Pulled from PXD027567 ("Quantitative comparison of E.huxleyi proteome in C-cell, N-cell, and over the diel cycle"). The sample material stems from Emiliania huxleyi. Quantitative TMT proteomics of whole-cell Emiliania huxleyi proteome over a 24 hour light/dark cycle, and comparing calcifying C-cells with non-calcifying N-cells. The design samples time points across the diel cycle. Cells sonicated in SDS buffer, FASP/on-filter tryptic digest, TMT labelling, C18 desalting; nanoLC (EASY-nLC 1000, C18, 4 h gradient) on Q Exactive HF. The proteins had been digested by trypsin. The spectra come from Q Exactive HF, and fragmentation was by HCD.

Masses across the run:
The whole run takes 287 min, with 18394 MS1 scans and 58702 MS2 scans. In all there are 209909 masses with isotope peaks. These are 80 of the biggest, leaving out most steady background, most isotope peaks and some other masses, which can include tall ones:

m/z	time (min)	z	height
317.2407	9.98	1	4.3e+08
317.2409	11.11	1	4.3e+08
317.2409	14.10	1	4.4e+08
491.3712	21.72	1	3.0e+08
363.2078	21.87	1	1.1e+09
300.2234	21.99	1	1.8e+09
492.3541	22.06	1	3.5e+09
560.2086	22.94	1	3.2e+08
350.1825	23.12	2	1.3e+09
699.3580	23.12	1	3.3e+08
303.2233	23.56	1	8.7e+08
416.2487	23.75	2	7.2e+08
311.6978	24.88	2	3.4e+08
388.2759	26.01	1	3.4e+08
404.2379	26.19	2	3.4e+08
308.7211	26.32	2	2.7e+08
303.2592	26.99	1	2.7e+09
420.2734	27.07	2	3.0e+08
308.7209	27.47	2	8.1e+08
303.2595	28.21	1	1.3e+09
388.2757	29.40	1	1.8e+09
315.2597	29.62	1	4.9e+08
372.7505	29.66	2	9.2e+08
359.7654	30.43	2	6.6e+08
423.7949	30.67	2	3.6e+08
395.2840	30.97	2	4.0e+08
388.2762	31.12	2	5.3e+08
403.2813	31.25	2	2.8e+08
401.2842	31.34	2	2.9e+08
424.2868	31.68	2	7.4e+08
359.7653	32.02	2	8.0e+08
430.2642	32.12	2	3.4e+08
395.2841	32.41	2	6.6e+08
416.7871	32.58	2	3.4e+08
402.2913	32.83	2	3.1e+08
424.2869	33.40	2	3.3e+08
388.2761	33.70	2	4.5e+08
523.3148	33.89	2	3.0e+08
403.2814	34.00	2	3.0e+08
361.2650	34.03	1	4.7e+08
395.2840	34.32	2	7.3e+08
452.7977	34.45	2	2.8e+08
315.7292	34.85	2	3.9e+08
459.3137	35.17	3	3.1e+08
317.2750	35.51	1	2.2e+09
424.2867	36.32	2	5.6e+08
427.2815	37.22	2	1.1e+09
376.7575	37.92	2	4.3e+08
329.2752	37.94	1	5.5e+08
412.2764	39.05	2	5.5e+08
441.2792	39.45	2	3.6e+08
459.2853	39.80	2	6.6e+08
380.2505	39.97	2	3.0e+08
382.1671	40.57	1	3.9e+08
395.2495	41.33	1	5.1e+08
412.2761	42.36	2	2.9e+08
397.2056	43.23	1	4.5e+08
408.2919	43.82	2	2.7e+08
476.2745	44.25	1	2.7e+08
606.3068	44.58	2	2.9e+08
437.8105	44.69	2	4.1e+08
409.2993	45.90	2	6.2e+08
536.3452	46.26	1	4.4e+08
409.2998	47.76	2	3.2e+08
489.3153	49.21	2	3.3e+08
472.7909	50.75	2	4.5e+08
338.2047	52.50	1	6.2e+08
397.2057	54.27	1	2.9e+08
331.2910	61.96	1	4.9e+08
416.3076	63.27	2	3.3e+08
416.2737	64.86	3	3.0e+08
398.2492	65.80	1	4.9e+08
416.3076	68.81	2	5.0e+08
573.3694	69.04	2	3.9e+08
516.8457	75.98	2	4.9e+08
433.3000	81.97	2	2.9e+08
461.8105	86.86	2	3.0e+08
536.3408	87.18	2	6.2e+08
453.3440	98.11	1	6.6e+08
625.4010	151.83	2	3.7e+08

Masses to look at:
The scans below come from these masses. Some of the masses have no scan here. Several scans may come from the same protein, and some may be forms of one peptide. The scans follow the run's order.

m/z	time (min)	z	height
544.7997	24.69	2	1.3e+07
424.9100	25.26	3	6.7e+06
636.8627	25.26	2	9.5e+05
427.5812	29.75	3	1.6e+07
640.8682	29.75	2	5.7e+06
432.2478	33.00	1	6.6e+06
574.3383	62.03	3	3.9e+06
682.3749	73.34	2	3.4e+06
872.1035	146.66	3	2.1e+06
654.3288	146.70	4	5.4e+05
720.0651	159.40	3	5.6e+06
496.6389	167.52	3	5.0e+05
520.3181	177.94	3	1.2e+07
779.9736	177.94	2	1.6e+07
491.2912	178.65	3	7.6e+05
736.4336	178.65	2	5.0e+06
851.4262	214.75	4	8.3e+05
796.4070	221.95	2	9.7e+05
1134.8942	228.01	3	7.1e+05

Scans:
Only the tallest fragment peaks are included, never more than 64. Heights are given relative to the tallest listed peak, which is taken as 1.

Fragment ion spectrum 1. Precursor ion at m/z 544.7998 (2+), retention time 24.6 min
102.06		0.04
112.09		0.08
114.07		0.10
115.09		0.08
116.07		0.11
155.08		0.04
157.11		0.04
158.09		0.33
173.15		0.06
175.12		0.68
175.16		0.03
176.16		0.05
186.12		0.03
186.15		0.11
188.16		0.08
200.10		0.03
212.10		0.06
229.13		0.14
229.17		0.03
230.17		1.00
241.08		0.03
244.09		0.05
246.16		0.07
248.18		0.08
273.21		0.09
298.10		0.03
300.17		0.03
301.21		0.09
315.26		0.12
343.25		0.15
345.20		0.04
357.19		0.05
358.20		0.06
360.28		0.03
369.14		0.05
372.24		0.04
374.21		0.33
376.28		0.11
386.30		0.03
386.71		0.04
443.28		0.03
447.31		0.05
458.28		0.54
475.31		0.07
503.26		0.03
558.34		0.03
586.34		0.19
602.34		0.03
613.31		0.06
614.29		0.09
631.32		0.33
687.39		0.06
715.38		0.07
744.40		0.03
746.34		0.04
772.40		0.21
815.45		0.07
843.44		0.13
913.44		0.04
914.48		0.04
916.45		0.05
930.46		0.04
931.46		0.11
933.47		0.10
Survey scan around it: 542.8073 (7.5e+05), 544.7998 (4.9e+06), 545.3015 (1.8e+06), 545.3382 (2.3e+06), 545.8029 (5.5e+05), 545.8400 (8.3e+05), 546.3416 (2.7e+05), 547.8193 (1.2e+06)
Peak assignments: 102.06 (imm E), 112.09 (imm R-NH3), 157.11 (y1-H2O), 158.09 (y1-NH3), 175.12 (y1), 200.10 (internal GAA), 229.13 (y2-NH3), 230.17 (whole tag), 244.09 (internal DQ), 246.16 (y2), 300.17 (y3-NH3), 315.26 (a1), 343.25 (b1), 357.19 (y4-NH3), 374.21 (y4), 458.28 (b2), 503.26 (y5), 558.34 (a3), 586.34 (b3), 613.31 (y6-H2O), 614.29 (y6-NH3), 631.32 (y6), 687.39 (a4), 715.38 (b4), 746.34 (y7), 772.40 (b5), 815.45 (a6), 843.44 (b6), 914.48 (b7)
Proposed peptides:
* (tmt)-LDQEGAAR (prob. 99%)
Source protein: 40S ribosomal protein S12 (EHUX00137_LOCUS3954, R1CH68)

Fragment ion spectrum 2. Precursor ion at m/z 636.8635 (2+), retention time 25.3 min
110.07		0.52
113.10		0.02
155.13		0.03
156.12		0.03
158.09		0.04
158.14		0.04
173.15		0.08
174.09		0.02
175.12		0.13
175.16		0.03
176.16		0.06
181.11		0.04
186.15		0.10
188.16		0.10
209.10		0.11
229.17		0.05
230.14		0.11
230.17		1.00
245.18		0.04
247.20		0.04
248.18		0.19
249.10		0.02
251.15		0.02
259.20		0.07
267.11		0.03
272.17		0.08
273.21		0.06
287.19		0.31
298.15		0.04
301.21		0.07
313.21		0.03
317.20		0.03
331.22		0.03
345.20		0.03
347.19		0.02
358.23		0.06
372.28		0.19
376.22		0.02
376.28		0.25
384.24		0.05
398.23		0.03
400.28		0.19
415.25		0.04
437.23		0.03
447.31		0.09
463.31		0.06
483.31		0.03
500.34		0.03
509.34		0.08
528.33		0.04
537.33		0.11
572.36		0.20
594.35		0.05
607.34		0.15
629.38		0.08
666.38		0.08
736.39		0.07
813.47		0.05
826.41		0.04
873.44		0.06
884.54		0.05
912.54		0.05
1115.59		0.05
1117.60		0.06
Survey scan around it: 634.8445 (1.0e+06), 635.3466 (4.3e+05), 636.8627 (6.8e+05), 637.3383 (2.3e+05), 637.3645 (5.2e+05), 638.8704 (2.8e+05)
Peak assignments: 110.07 (imm H), 230.17 (whole tag), 259.20 (a1), 287.19 (b1), 372.28 (a2), 376.28 (y1), 400.28 (b2), 437.23 (y5++), 447.31 (y2), 509.34 (a3), 537.33 (b3), 607.34 (y3), 666.38 (b4), 736.39 (y4), 826.41 (b5), 873.44 (y5)
Proposed peptides:
* (tmt)-GLHEC(cam)AK(tmt) (prob. 99%)
Source protein: 40S ribosomal protein S12 (EHUX00137_LOCUS3954, R1CH68)

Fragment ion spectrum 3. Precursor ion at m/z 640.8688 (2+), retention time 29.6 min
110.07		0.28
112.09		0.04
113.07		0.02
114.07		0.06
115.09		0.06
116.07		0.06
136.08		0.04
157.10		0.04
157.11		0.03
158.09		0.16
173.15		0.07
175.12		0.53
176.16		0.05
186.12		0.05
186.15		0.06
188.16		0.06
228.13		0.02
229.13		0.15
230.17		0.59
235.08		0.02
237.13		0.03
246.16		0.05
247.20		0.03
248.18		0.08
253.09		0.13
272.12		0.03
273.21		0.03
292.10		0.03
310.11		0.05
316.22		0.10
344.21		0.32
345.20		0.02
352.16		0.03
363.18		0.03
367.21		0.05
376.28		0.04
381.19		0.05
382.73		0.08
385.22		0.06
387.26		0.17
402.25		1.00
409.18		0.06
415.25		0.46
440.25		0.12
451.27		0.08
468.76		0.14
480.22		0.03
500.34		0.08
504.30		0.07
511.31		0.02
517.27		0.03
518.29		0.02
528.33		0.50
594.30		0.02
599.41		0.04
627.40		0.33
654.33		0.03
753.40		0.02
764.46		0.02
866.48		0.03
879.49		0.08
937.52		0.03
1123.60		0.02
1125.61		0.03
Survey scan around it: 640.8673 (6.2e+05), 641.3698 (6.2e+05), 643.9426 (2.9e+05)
Peak assignments: 110.07 (imm H), 112.09 (imm R-NH3), 157.10 (internal GV), 157.11 (y1-H2O), 158.09 (y1-NH3), 175.12 (y1), 228.13 (internal GVA), 229.13 (y2-NH3), 230.17 (whole tag), 237.13 (internal VH), 246.16 (y2), 253.09 (internal HD), 272.12 (internal DGV), 310.11 (internal HDG), 316.22 (a1), 344.21 (b1), 352.16 (internal VHD), 382.73 (b5++), 385.22 (y4-NH3), 387.26 (a2), 402.25 (y4), 409.18 (internal VHDG), 415.25 (b2), 440.25 (b6++), 468.76 (b7++), 500.34 (a3), 511.31 (b3-NH3), 517.27 (y5), 518.29 (b8++), 528.33 (b3), 599.41 (a4), 627.40 (b4), 654.33 (y6), 753.40 (y7), 764.46 (b5), 866.48 (y8), 879.49 (b6), 937.52 (y9)
Proposed peptides:
* (tmt)-NALVHDGVAR (prob. 99%)
Source protein: 40S ribosomal protein S12 (EHUX00137_LOCUS3954, R1CH68)

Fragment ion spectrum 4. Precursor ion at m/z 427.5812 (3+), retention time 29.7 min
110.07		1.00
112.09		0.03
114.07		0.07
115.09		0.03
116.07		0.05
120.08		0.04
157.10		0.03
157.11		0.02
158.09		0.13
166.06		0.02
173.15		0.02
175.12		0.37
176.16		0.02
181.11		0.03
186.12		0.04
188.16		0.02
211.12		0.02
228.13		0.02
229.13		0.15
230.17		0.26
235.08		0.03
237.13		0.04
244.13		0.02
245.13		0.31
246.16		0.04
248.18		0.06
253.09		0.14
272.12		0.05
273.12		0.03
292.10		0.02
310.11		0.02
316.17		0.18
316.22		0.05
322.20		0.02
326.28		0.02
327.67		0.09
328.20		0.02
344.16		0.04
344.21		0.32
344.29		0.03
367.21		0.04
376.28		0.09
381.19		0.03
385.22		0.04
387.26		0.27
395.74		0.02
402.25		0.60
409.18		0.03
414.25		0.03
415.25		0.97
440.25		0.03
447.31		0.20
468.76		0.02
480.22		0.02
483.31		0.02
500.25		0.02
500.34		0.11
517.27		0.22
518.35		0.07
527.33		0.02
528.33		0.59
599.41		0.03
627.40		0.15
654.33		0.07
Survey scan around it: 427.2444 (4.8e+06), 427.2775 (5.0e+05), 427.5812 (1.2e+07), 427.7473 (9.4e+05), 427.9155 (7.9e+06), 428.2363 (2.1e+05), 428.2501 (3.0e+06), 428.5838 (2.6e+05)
The same neutral mass as scan 3, in a different charge state and at about the same time. The peaks in common include that scan's b4, b6++, b7++, y1, y2, y4, y5 and y6.
Peak assignments: 110.07 (imm H), 112.09 (imm R-NH3), 157.10 (internal GV), 157.11 (y1-H2O), 158.09 (y1-NH3), 175.12 (y1), 228.13 (internal GVA), 229.13 (y2-NH3), 230.17 (whole tag), 237.13 (internal VH), 246.16 (y2), 253.09 (internal HD), 272.12 (internal DGV), 310.11 (internal HDG), 316.22 (a1), 327.67 (y6++), 328.20 (y3-NH3), 344.21 (b1), 385.22 (y4-NH3), 387.26 (a2), 402.25 (y4), 409.18 (internal VHDG), 415.25 (b2), 440.25 (b6++), 468.76 (b7++), 500.25 (y5-NH3), 500.34 (a3), 517.27 (y5), 528.33 (b3), 599.41 (a4), 627.40 (b4), 654.33 (y6)
Proposed peptides:
* (tmt)-NALVHDGVAR (prob. 99%)
Source protein: 40S ribosomal protein S12 (EHUX00137_LOCUS3954, R1CH68)

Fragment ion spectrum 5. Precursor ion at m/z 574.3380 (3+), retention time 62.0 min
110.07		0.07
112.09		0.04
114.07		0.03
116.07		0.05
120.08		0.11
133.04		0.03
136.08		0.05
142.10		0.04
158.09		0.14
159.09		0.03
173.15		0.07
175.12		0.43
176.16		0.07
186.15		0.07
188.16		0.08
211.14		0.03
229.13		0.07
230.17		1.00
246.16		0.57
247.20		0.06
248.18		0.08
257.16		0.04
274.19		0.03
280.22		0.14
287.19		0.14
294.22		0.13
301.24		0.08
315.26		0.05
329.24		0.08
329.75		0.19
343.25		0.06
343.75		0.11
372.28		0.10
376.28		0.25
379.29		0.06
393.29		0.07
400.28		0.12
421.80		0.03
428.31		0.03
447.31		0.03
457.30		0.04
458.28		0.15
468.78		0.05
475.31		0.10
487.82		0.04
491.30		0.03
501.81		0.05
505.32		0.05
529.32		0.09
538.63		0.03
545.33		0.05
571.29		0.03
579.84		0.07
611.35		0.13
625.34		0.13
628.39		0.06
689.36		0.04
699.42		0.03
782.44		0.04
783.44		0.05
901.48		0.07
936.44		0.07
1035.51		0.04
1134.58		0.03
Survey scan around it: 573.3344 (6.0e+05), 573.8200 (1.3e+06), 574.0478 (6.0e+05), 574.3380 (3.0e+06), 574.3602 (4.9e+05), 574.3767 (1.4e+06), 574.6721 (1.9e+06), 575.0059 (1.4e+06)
Peak assignments: 112.09 (imm R-NH3), 133.04 (imm C(cam)), 158.09 (y1-NH3), 175.12 (y1), 230.17 (whole tag), 257.16 (y2-NH3), 274.19 (y2), 294.22 (b1++), 343.75 (b2++), 393.29 (b3++), 421.80 (b4++), 501.81 (b5++), 545.33 (b6++), 625.34 (b7++), 936.44 (y8), 1035.51 (y9), 1134.58 (y10)
Proposed peptides:
* (tmt)-K(tmt)VVGC(cam)SC(cam)VVVR (prob. 99%)
Source protein: 40S ribosomal protein S12 (EHUX00137_LOCUS3954, R1CH68)

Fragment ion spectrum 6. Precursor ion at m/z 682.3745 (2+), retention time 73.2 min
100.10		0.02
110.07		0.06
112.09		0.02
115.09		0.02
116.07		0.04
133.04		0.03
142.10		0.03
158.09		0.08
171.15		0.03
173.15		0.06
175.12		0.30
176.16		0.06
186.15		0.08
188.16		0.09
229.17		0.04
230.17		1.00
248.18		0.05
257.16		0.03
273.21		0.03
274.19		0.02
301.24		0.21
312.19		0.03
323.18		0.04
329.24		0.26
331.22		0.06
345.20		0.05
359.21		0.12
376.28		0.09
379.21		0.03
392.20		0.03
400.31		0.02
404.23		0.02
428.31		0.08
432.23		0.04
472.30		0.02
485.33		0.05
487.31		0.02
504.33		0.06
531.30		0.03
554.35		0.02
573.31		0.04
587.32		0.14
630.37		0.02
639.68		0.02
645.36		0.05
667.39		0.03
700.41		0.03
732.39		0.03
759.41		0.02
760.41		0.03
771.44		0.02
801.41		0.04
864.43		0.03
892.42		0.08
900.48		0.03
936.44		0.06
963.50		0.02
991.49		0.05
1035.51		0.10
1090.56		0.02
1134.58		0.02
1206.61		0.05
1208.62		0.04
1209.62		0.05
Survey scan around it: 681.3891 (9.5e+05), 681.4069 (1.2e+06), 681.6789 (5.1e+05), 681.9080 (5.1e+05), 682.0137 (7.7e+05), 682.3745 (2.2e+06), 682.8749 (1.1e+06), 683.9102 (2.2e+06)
Against scan 5, this peptide measures about 357.26 Da lighter. Shared peaks include that scan's y1, y2, y8 and y9.
Peak assignments: 112.09 (imm R-NH3), 133.04 (imm C(cam)), 158.09 (y1-NH3), 175.12 (y1), 230.17 (whole tag), 257.16 (y2-NH3), 274.19 (y2), 301.24 (a1), 329.24 (b1), 400.31 (a2), 428.31 (b2), 485.33 (b3), 645.36 (b4), 732.39 (b5), 864.43 (a6), 892.42 (b6), 936.44 (y8), 963.50 (a7), 991.49 (b7), 1035.51 (y9), 1090.56 (b8)
Proposed peptides:
* (tmt)-VVGC(cam)SC(cam)VVVR (prob. 99%)
Source protein: 40S ribosomal protein S12 (EHUX00137_LOCUS3954, R1CH68)

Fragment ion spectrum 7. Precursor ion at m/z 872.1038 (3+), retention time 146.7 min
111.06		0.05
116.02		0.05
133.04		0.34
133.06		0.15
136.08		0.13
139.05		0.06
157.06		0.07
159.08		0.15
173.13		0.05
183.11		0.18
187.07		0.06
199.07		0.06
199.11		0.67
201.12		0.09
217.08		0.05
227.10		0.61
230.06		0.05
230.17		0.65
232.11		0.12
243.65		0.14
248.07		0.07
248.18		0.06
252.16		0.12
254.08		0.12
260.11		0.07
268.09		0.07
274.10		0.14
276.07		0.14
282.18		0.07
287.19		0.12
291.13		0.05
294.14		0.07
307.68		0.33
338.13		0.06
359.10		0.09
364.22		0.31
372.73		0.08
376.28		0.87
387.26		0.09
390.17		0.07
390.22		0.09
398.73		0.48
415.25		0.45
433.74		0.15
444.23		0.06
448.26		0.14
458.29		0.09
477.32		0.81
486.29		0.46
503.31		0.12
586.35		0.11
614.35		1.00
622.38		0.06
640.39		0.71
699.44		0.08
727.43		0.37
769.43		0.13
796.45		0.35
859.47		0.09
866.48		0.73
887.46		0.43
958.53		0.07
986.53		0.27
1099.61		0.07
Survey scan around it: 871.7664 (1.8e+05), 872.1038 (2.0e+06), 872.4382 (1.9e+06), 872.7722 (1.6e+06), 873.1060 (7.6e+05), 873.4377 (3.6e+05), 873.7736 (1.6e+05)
Peak assignments: 133.04 (imm C(cam)), 136.08 (imm Y), 159.08 (internal SA), 173.13 (internal LS-CO), 183.11 (internal LS-H2O), 187.07 (internal AD), 199.07 (internal SE-H2O), 199.11 (internal EP-CO), 201.12 (internal LS), 217.08 (internal SE), 227.10 (internal EP), 230.06 (internal C(cam)S-H2O), 230.17 (whole tag), 232.11 (internal C(cam)V-CO), 248.07 (internal C(cam)S), 260.11 (internal C(cam)V), 274.10 (internal SAD), 276.07 (internal DC(cam)), 287.19 (b1), 376.28 (y1), 387.26 (a2), 390.17 (internal PEY), 415.25 (b2), 433.74 (y5++), 458.29 (a3), 477.32 (y2), 486.29 (b3), 586.35 (a4), 614.35 (b4), 622.38 (y3-H2O), 640.39 (y3), 699.44 (a5), 727.43 (b5), 769.43 (y4), 859.47 (a6), 866.48 (y5), 887.46 (b6), 958.53 (a7), 986.53 (b7), 1099.61 (b8)
Proposed peptides:
* (tmt)-GQAQLC(cam)VLSADC(cam)SEPEYTK(tmt) (prob. 99%)
Source protein: 40S ribosomal protein S12 (EHUX00137_LOCUS3954, R1CH68)

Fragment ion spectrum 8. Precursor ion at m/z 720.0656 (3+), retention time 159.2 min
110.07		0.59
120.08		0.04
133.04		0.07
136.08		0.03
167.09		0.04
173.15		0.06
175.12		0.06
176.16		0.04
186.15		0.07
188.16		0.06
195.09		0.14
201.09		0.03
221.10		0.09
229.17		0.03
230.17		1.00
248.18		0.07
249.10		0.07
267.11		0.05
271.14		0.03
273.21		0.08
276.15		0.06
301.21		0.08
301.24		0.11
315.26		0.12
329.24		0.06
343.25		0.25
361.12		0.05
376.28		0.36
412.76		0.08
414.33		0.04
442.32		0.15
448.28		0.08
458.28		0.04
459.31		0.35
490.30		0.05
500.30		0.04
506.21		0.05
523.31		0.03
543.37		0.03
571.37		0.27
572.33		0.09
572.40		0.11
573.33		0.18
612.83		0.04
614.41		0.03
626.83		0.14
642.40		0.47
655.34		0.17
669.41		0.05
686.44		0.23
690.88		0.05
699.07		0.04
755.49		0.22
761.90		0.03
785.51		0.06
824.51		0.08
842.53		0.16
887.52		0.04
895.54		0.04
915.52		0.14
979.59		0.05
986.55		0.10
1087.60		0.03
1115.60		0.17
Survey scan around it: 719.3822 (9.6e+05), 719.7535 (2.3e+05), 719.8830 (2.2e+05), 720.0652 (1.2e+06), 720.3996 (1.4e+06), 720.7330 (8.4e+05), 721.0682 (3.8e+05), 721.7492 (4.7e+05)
Peak assignments: 110.07 (imm H), 133.04 (imm C(cam)), 167.09 (internal HG-CO), 195.09 (internal HG), 201.09 (internal EA), 230.17 (whole tag), 249.10 (internal EH-H2O), 267.11 (internal EH), 271.14 (internal GVN), 315.26 (a1), 343.25 (b1), 361.12 (internal C(cam)AE), 376.28 (y1), 414.33 (a2), 442.32 (b2), 459.31 (y2-CH4SO), 523.31 (y2), 543.37 (a3), 571.37 (b3), 572.40 (y3-CH4SO), 614.41 (a4), 626.83 (b9++), 642.40 (b4), 655.34 (b10++), 686.44 (y4-CH4SO), 755.49 (b5), 761.90 (b12++), 785.51 (y5-CH4SO), 842.53 (y6-CH4SO), 887.52 (a6), 915.52 (b6), 979.59 (y7-CH4SO), 986.55 (b7), 1087.60 (a8), 1115.60 (b8)
Proposed peptides:
* (tmt)-LVEALC(cam)AEHGVNLM(ox)K(tmt) (prob. 99%)
Source protein: 40S ribosomal protein S12 (EHUX00137_LOCUS3954, R1CH68)

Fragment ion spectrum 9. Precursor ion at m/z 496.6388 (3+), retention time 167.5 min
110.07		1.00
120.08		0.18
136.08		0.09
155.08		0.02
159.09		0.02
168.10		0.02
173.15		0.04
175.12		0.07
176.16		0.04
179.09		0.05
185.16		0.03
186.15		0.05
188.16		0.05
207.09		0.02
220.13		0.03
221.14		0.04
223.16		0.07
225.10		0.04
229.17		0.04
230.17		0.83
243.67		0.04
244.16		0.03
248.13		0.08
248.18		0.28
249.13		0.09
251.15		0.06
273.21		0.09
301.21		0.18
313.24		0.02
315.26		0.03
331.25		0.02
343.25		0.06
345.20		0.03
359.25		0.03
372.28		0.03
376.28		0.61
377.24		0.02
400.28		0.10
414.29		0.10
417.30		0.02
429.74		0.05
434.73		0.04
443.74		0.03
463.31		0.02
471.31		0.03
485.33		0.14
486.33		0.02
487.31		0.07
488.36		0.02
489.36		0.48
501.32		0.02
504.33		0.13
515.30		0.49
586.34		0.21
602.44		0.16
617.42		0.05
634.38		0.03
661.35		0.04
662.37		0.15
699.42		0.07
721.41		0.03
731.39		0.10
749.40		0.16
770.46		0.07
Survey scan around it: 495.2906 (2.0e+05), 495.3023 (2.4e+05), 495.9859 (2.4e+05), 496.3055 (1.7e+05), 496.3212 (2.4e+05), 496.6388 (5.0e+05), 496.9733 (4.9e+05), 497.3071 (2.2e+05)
Peak assignments: 110.07 (imm H), 120.08 (imm F), 207.09 (internal SH-H2O), 223.16 (internal HL-CO), 225.10 (internal SH), 230.17 (whole tag), 251.15 (internal HL), 273.21 (a1), 301.21 (b1), 359.25 (y1-NH3), 372.28 (a2), 376.28 (y1), 400.28 (b2), 434.73 (b6-H2O++), 443.74 (b6++), 487.31 (y6++), 489.36 (y2), 515.30 (b3), 602.44 (y3), 634.38 (a4), 662.37 (b4), 721.41 (a5), 731.39 (b5-H2O), 749.40 (b5)
Proposed peptides:
* (tmt)-AVDFSHLLK(tmt) (prob. 99%)
Source protein: YEATS domain-containing protein (EHUX00137_LOCUS22676, A0A7S3WHC2)

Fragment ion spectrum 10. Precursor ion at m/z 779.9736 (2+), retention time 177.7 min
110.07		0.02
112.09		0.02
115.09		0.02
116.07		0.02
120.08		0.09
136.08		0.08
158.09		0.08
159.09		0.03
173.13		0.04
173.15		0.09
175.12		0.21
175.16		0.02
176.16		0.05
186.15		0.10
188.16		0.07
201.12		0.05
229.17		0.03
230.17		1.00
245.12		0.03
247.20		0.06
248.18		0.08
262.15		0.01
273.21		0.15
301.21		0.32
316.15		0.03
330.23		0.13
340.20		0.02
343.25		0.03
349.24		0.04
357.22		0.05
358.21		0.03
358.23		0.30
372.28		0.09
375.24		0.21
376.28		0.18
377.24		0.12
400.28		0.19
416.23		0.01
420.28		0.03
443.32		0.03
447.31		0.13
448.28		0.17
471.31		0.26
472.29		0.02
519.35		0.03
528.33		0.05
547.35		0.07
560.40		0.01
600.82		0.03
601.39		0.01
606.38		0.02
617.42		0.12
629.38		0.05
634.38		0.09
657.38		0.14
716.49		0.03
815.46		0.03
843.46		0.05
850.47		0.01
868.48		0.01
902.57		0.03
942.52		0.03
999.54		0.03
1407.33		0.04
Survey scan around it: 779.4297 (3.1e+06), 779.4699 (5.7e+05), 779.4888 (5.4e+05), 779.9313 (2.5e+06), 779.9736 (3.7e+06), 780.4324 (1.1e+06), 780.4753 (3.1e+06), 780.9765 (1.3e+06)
Peak assignments: 159.09 (imm W), 230.17 (whole tag), 330.23 (a1), 358.23 (b1), 376.28 (y1), 443.32 (a2), 447.31 (y2), 471.31 (b2), 528.33 (b3), 560.40 (y3), 617.42 (y4), 629.38 (a4), 657.38 (b4), 716.49 (y5), 815.46 (a5), 843.46 (b5), 902.57 (y6), 942.52 (b6), 999.54 (b7)
Proposed peptides:
* (tmt)-QLGEWVGLAK(tmt) (prob. 99%)
Source protein: 40S ribosomal protein S12 (EHUX00137_LOCUS3954, R1CH68)

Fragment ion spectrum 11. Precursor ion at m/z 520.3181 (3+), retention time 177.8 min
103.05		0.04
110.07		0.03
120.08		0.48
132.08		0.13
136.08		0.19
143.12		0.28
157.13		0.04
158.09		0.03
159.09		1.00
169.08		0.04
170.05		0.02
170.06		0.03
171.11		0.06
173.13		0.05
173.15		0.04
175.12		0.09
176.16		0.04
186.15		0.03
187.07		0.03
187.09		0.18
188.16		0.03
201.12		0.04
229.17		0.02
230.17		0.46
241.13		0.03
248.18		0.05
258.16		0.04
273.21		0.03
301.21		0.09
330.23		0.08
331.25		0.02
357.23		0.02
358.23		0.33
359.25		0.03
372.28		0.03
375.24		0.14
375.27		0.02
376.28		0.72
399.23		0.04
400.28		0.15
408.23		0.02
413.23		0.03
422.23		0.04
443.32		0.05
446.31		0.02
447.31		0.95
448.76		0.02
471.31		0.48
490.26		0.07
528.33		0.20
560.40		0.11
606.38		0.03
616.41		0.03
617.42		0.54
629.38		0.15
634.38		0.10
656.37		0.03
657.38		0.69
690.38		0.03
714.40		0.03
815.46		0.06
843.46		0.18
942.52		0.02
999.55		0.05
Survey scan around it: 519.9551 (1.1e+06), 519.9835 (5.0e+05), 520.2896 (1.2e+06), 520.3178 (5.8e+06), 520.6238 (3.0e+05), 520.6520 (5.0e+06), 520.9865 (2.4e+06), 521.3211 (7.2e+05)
Same neutral mass as scan 10, in a different charge state and at about the same time. Shared peaks include that scan's b4, b5, b6, b7, y1, y2, y3 and y4.
Peak assignments: 143.12 (internal LG-CO), 159.09 (imm W), 171.11 (internal LG), 187.07 (internal GE), 230.17 (whole tag), 330.23 (a1), 358.23 (b1), 359.25 (y1-NH3), 376.28 (y1), 443.32 (a2), 447.31 (y2), 471.31 (b2), 528.33 (b3), 560.40 (y3), 617.42 (y4), 629.38 (a4), 657.38 (b4), 815.46 (a5), 843.46 (b5), 942.52 (b6), 999.55 (b7)
Proposed peptides:
* (tmt)-QLGEWVGLAK(tmt) (prob. 99%)
Source protein: 40S ribosomal protein S12 (EHUX00137_LOCUS3954, R1CH68)

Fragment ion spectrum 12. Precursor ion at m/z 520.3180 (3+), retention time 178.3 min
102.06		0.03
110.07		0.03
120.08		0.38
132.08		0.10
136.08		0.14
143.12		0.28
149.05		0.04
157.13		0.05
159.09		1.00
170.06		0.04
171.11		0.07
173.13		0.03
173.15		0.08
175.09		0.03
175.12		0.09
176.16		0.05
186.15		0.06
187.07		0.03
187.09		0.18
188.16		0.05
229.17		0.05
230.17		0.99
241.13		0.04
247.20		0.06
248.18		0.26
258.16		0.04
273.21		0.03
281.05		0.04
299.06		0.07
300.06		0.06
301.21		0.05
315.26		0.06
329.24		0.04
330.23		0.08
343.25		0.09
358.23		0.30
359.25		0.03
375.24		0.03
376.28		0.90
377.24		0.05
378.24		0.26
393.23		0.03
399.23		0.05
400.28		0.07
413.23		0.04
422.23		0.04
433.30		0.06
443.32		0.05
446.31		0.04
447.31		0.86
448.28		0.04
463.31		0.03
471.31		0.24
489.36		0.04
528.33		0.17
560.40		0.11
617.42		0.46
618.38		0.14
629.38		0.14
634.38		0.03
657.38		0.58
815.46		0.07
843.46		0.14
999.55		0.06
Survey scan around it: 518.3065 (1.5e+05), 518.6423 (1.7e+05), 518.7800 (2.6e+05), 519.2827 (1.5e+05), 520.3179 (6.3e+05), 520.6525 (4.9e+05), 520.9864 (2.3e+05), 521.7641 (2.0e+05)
The same precursor as scan 11. Shared peaks include that scan's b3, b4, b5, b7, y1, y2, y3 and y4.
Peak assignments: 102.06 (imm E), 143.12 (internal LG-CO), 159.09 (imm W), 171.11 (internal LG), 187.07 (internal GE), 230.17 (whole tag), 330.23 (a1), 358.23 (b1), 359.25 (y1-NH3), 376.28 (y1), 443.32 (a2), 447.31 (y2), 471.31 (b2), 528.33 (b3), 560.40 (y3), 617.42 (y4), 629.38 (a4), 657.38 (b4), 815.46 (a5), 843.46 (b5), 999.55 (b7)
Proposed peptides:
* (tmt)-QLGEWVGLAK(tmt) (prob. 99%)
Source protein: 40S ribosomal protein S12 (EHUX00137_LOCUS3954, R1CH68)

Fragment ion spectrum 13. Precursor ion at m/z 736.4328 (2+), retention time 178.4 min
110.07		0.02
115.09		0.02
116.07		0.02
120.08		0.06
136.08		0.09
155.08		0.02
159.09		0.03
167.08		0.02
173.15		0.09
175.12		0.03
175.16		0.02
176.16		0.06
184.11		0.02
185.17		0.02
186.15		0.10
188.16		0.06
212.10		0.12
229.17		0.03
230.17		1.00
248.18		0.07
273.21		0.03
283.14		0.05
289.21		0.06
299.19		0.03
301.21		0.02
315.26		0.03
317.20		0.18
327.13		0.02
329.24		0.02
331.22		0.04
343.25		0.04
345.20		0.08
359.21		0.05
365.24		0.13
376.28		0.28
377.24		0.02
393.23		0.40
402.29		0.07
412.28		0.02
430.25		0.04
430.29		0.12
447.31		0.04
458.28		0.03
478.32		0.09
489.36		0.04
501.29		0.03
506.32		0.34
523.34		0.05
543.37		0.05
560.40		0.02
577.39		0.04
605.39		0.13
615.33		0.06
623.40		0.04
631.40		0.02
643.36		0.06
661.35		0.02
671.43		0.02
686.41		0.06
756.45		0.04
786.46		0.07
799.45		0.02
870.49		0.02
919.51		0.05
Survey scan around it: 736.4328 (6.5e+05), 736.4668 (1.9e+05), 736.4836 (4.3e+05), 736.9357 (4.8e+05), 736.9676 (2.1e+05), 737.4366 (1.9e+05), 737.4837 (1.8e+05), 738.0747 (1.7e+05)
Peak assignments: 120.08 (imm F), 136.08 (imm Y), 230.17 (whole tag), 289.21 (a1), 317.20 (b1), 376.28 (y1), 402.29 (a2), 412.28 (b2-H2O), 430.29 (b2), 506.32 (y2-NH3), 523.34 (y2), 543.37 (b3), 671.43 (b4), 686.41 (y3), 786.46 (b5)
Proposed peptides:
* (tmt)-SILQDYFK(tmt) (prob. 99%)
Source protein: 40S ribosomal protein S12 (EHUX00137_LOCUS3954, R1CH68)

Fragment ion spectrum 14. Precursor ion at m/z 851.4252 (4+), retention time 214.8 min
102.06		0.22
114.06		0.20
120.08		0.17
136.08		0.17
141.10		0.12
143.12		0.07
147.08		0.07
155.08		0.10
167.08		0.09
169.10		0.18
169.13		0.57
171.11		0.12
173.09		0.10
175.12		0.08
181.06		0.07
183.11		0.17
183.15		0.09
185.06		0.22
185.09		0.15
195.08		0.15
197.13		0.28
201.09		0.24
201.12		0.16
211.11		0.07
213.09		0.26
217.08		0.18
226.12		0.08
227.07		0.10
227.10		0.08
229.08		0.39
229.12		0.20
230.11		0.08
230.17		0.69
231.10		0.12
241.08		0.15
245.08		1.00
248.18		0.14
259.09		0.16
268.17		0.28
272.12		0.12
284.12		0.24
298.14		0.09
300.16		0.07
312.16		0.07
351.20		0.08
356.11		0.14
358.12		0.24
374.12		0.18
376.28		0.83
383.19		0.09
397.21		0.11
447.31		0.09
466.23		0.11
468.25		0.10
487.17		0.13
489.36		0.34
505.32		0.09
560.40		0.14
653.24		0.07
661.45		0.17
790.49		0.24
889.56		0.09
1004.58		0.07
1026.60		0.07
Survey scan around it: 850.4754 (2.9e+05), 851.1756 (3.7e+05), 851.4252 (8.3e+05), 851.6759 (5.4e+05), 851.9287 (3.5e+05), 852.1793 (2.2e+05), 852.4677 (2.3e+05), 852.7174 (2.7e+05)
Peak assignments: 102.06 (imm E), 114.06 (b1), 201.09 (a2), 229.08 (b2), 230.17 (whole tag), 268.17 (internal APV), 272.12 (internal AEA), 298.14 (internal EAP), 300.16 (internal EVA), 356.11 (internal DEE-H2O), 358.12 (b3), 374.12 (internal DEE), 376.28 (y1), 397.21 (internal PVAE), 468.25 (internal PVAEA), 487.17 (b4), 489.36 (y2), 560.40 (y3), 661.45 (y4), 790.49 (y5), 889.56 (y6), 1004.58 (y7)
Proposed peptides:
* (ac)-ADEETTEVEVAETAPVAEAPAVM(ox)DVETALK(tmt) (prob. 90%)
Source protein: 40S ribosomal protein S12 (EHUX00137_LOCUS3954, R1CH68)

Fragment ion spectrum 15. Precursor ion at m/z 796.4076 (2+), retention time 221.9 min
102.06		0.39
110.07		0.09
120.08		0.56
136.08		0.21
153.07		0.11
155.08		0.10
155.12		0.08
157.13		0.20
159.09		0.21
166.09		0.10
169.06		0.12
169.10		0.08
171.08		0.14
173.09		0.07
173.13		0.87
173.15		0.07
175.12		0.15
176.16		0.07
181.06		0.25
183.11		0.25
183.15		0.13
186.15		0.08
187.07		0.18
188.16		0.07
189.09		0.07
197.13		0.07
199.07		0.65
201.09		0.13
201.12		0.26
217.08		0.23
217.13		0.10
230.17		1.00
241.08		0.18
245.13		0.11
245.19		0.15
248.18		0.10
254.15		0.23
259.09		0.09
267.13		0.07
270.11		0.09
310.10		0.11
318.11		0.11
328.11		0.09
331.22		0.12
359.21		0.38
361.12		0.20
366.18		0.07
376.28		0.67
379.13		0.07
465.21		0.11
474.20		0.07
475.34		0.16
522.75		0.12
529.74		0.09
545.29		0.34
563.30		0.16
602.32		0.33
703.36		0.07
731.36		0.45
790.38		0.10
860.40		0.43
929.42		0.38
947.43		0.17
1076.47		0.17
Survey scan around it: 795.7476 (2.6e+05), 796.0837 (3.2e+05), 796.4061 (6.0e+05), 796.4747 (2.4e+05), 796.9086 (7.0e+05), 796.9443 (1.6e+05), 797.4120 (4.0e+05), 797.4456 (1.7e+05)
Peak assignments: 102.06 (imm E), 159.09 (imm W), 230.17 (whole tag), 245.19 (y2), 331.22 (a1), 359.21 (b1), 545.29 (b2), 602.32 (b3), 703.36 (a4), 731.36 (b4), 860.40 (b5), 929.42 (b6-H2O), 947.43 (b6), 1076.47 (b7)
Proposed peptides:
* (tmt)-EWGEESEALSIL (prob. 99%)
Source protein: 40S ribosomal protein S12 (EHUX00137_LOCUS3954, R1CH68)

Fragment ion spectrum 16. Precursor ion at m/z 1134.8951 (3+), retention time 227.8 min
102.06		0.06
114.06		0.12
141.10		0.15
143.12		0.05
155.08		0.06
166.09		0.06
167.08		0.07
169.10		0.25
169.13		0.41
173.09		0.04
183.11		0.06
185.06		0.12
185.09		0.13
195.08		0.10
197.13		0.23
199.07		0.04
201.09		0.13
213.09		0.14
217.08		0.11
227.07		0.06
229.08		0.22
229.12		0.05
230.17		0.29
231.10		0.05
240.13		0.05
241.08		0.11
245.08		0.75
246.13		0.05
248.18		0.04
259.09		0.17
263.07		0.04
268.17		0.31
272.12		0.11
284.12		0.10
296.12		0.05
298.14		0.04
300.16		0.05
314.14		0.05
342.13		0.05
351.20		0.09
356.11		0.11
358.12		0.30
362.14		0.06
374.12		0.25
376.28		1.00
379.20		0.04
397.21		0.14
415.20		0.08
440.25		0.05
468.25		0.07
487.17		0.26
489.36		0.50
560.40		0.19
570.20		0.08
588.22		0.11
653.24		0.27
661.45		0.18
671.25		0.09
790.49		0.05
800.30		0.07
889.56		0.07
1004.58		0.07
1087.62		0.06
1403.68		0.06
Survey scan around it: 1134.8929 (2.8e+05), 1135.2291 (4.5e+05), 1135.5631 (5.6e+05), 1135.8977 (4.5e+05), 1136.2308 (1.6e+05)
The same neutral mass as scan 14, at another charge, but 13 min later. The peaks in common include that scan's b4, y1, y2, y3, y4, y5, y6 and y7.
Peak assignments: 102.06 (imm E), 114.06 (b1), 201.09 (a2), 229.08 (b2), 230.17 (whole tag), 240.13 (internal APA), 268.17 (internal APV), 272.12 (internal AEA), 298.14 (internal EAP), 300.16 (internal EVA), 356.11 (internal DEE-H2O), 358.12 (b3), 362.14 (internal VM(ox)D), 374.12 (internal DEE), 376.28 (y1), 397.21 (internal PVAE), 415.20 (internal PAVM(ox)), 468.25 (internal PVAEA), 487.17 (b4), 489.36 (y2), 560.40 (y3), 570.20 (b5-H2O), 588.22 (b5), 661.45 (y4), 671.25 (b6-H2O), 790.49 (y5), 800.30 (b7-H2O), 889.56 (y6), 1004.58 (y7), 1087.62 (y8-CH4SO)
Proposed peptides:
* (ac)-ADEETTEVEVAETAPVAEAPAVM(ox)DVETALK(tmt) (prob. 90%)
Source protein: 40S ribosomal protein S12 (EHUX00137_LOCUS3954, R1CH68)

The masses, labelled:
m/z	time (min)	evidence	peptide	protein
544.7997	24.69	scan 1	(tmt)-LDQEGAAR	40S ribosomal protein S12 (R1CH68)
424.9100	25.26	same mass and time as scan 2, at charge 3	(tmt)-GLHEC(cam)AK(tmt)	40S ribosomal protein S12 (R1CH68)
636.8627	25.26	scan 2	(tmt)-GLHEC(cam)AK(tmt)	40S ribosomal protein S12 (R1CH68)
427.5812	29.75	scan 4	(tmt)-NALVHDGVAR	40S ribosomal protein S12 (R1CH68)
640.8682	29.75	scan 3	(tmt)-NALVHDGVAR	40S ribosomal protein S12 (R1CH68)
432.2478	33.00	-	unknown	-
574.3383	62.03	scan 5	(tmt)-K(tmt)VVGC(cam)SC(cam)VVVR	40S ribosomal protein S12 (R1CH68)
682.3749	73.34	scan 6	(tmt)-VVGC(cam)SC(cam)VVVR	40S ribosomal protein S12 (R1CH68)
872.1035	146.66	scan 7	(tmt)-GQAQLC(cam)VLSADC(cam)SEPEYTK(tmt)	40S ribosomal protein S12 (R1CH68)
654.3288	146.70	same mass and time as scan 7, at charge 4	(tmt)-GQAQLC(cam)VLSADC(cam)SEPEYTK(tmt)	40S ribosomal protein S12 (R1CH68)
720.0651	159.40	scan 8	(tmt)-LVEALC(cam)AEHGVNLM(ox)K(tmt)	40S ribosomal protein S12 (R1CH68)
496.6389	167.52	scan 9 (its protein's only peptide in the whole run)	(tmt)-AVDFSHLLK(tmt)	YEATS domain-containing protein (A0A7S3WHC2) (rests on one peptide)
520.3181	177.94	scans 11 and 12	(tmt)-QLGEWVGLAK(tmt)	40S ribosomal protein S12 (R1CH68)
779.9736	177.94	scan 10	(tmt)-QLGEWVGLAK(tmt)	40S ribosomal protein S12 (R1CH68)
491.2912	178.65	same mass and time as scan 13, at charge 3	(tmt)-SILQDYFK(tmt)	40S ribosomal protein S12 (R1CH68)
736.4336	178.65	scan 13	(tmt)-SILQDYFK(tmt)	40S ribosomal protein S12 (R1CH68)
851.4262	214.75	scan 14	(ac)-ADEETTEVEVAETAPVAEAPAVM(ox)DVETALK(tmt)	40S ribosomal protein S12 (R1CH68)
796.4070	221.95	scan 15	(tmt)-EWGEESEALSIL	40S ribosomal protein S12 (R1CH68)
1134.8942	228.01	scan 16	(ac)-ADEETTEVEVAETAPVAEAPAVM(ox)DVETALK(tmt)	40S ribosomal protein S12 (R1CH68)

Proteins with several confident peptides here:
- Scans 1, 2, 3, 4, 5, 6, 7, 8, 10, 11, 12, 13, 14, 15 and 16: 11 peptides of 40S ribosomal protein S12 (EHUX00137_LOCUS3954, R1CH68). These scans cover residues 2-31, 36-52, 57-90 and 96-141 of its 143 residues.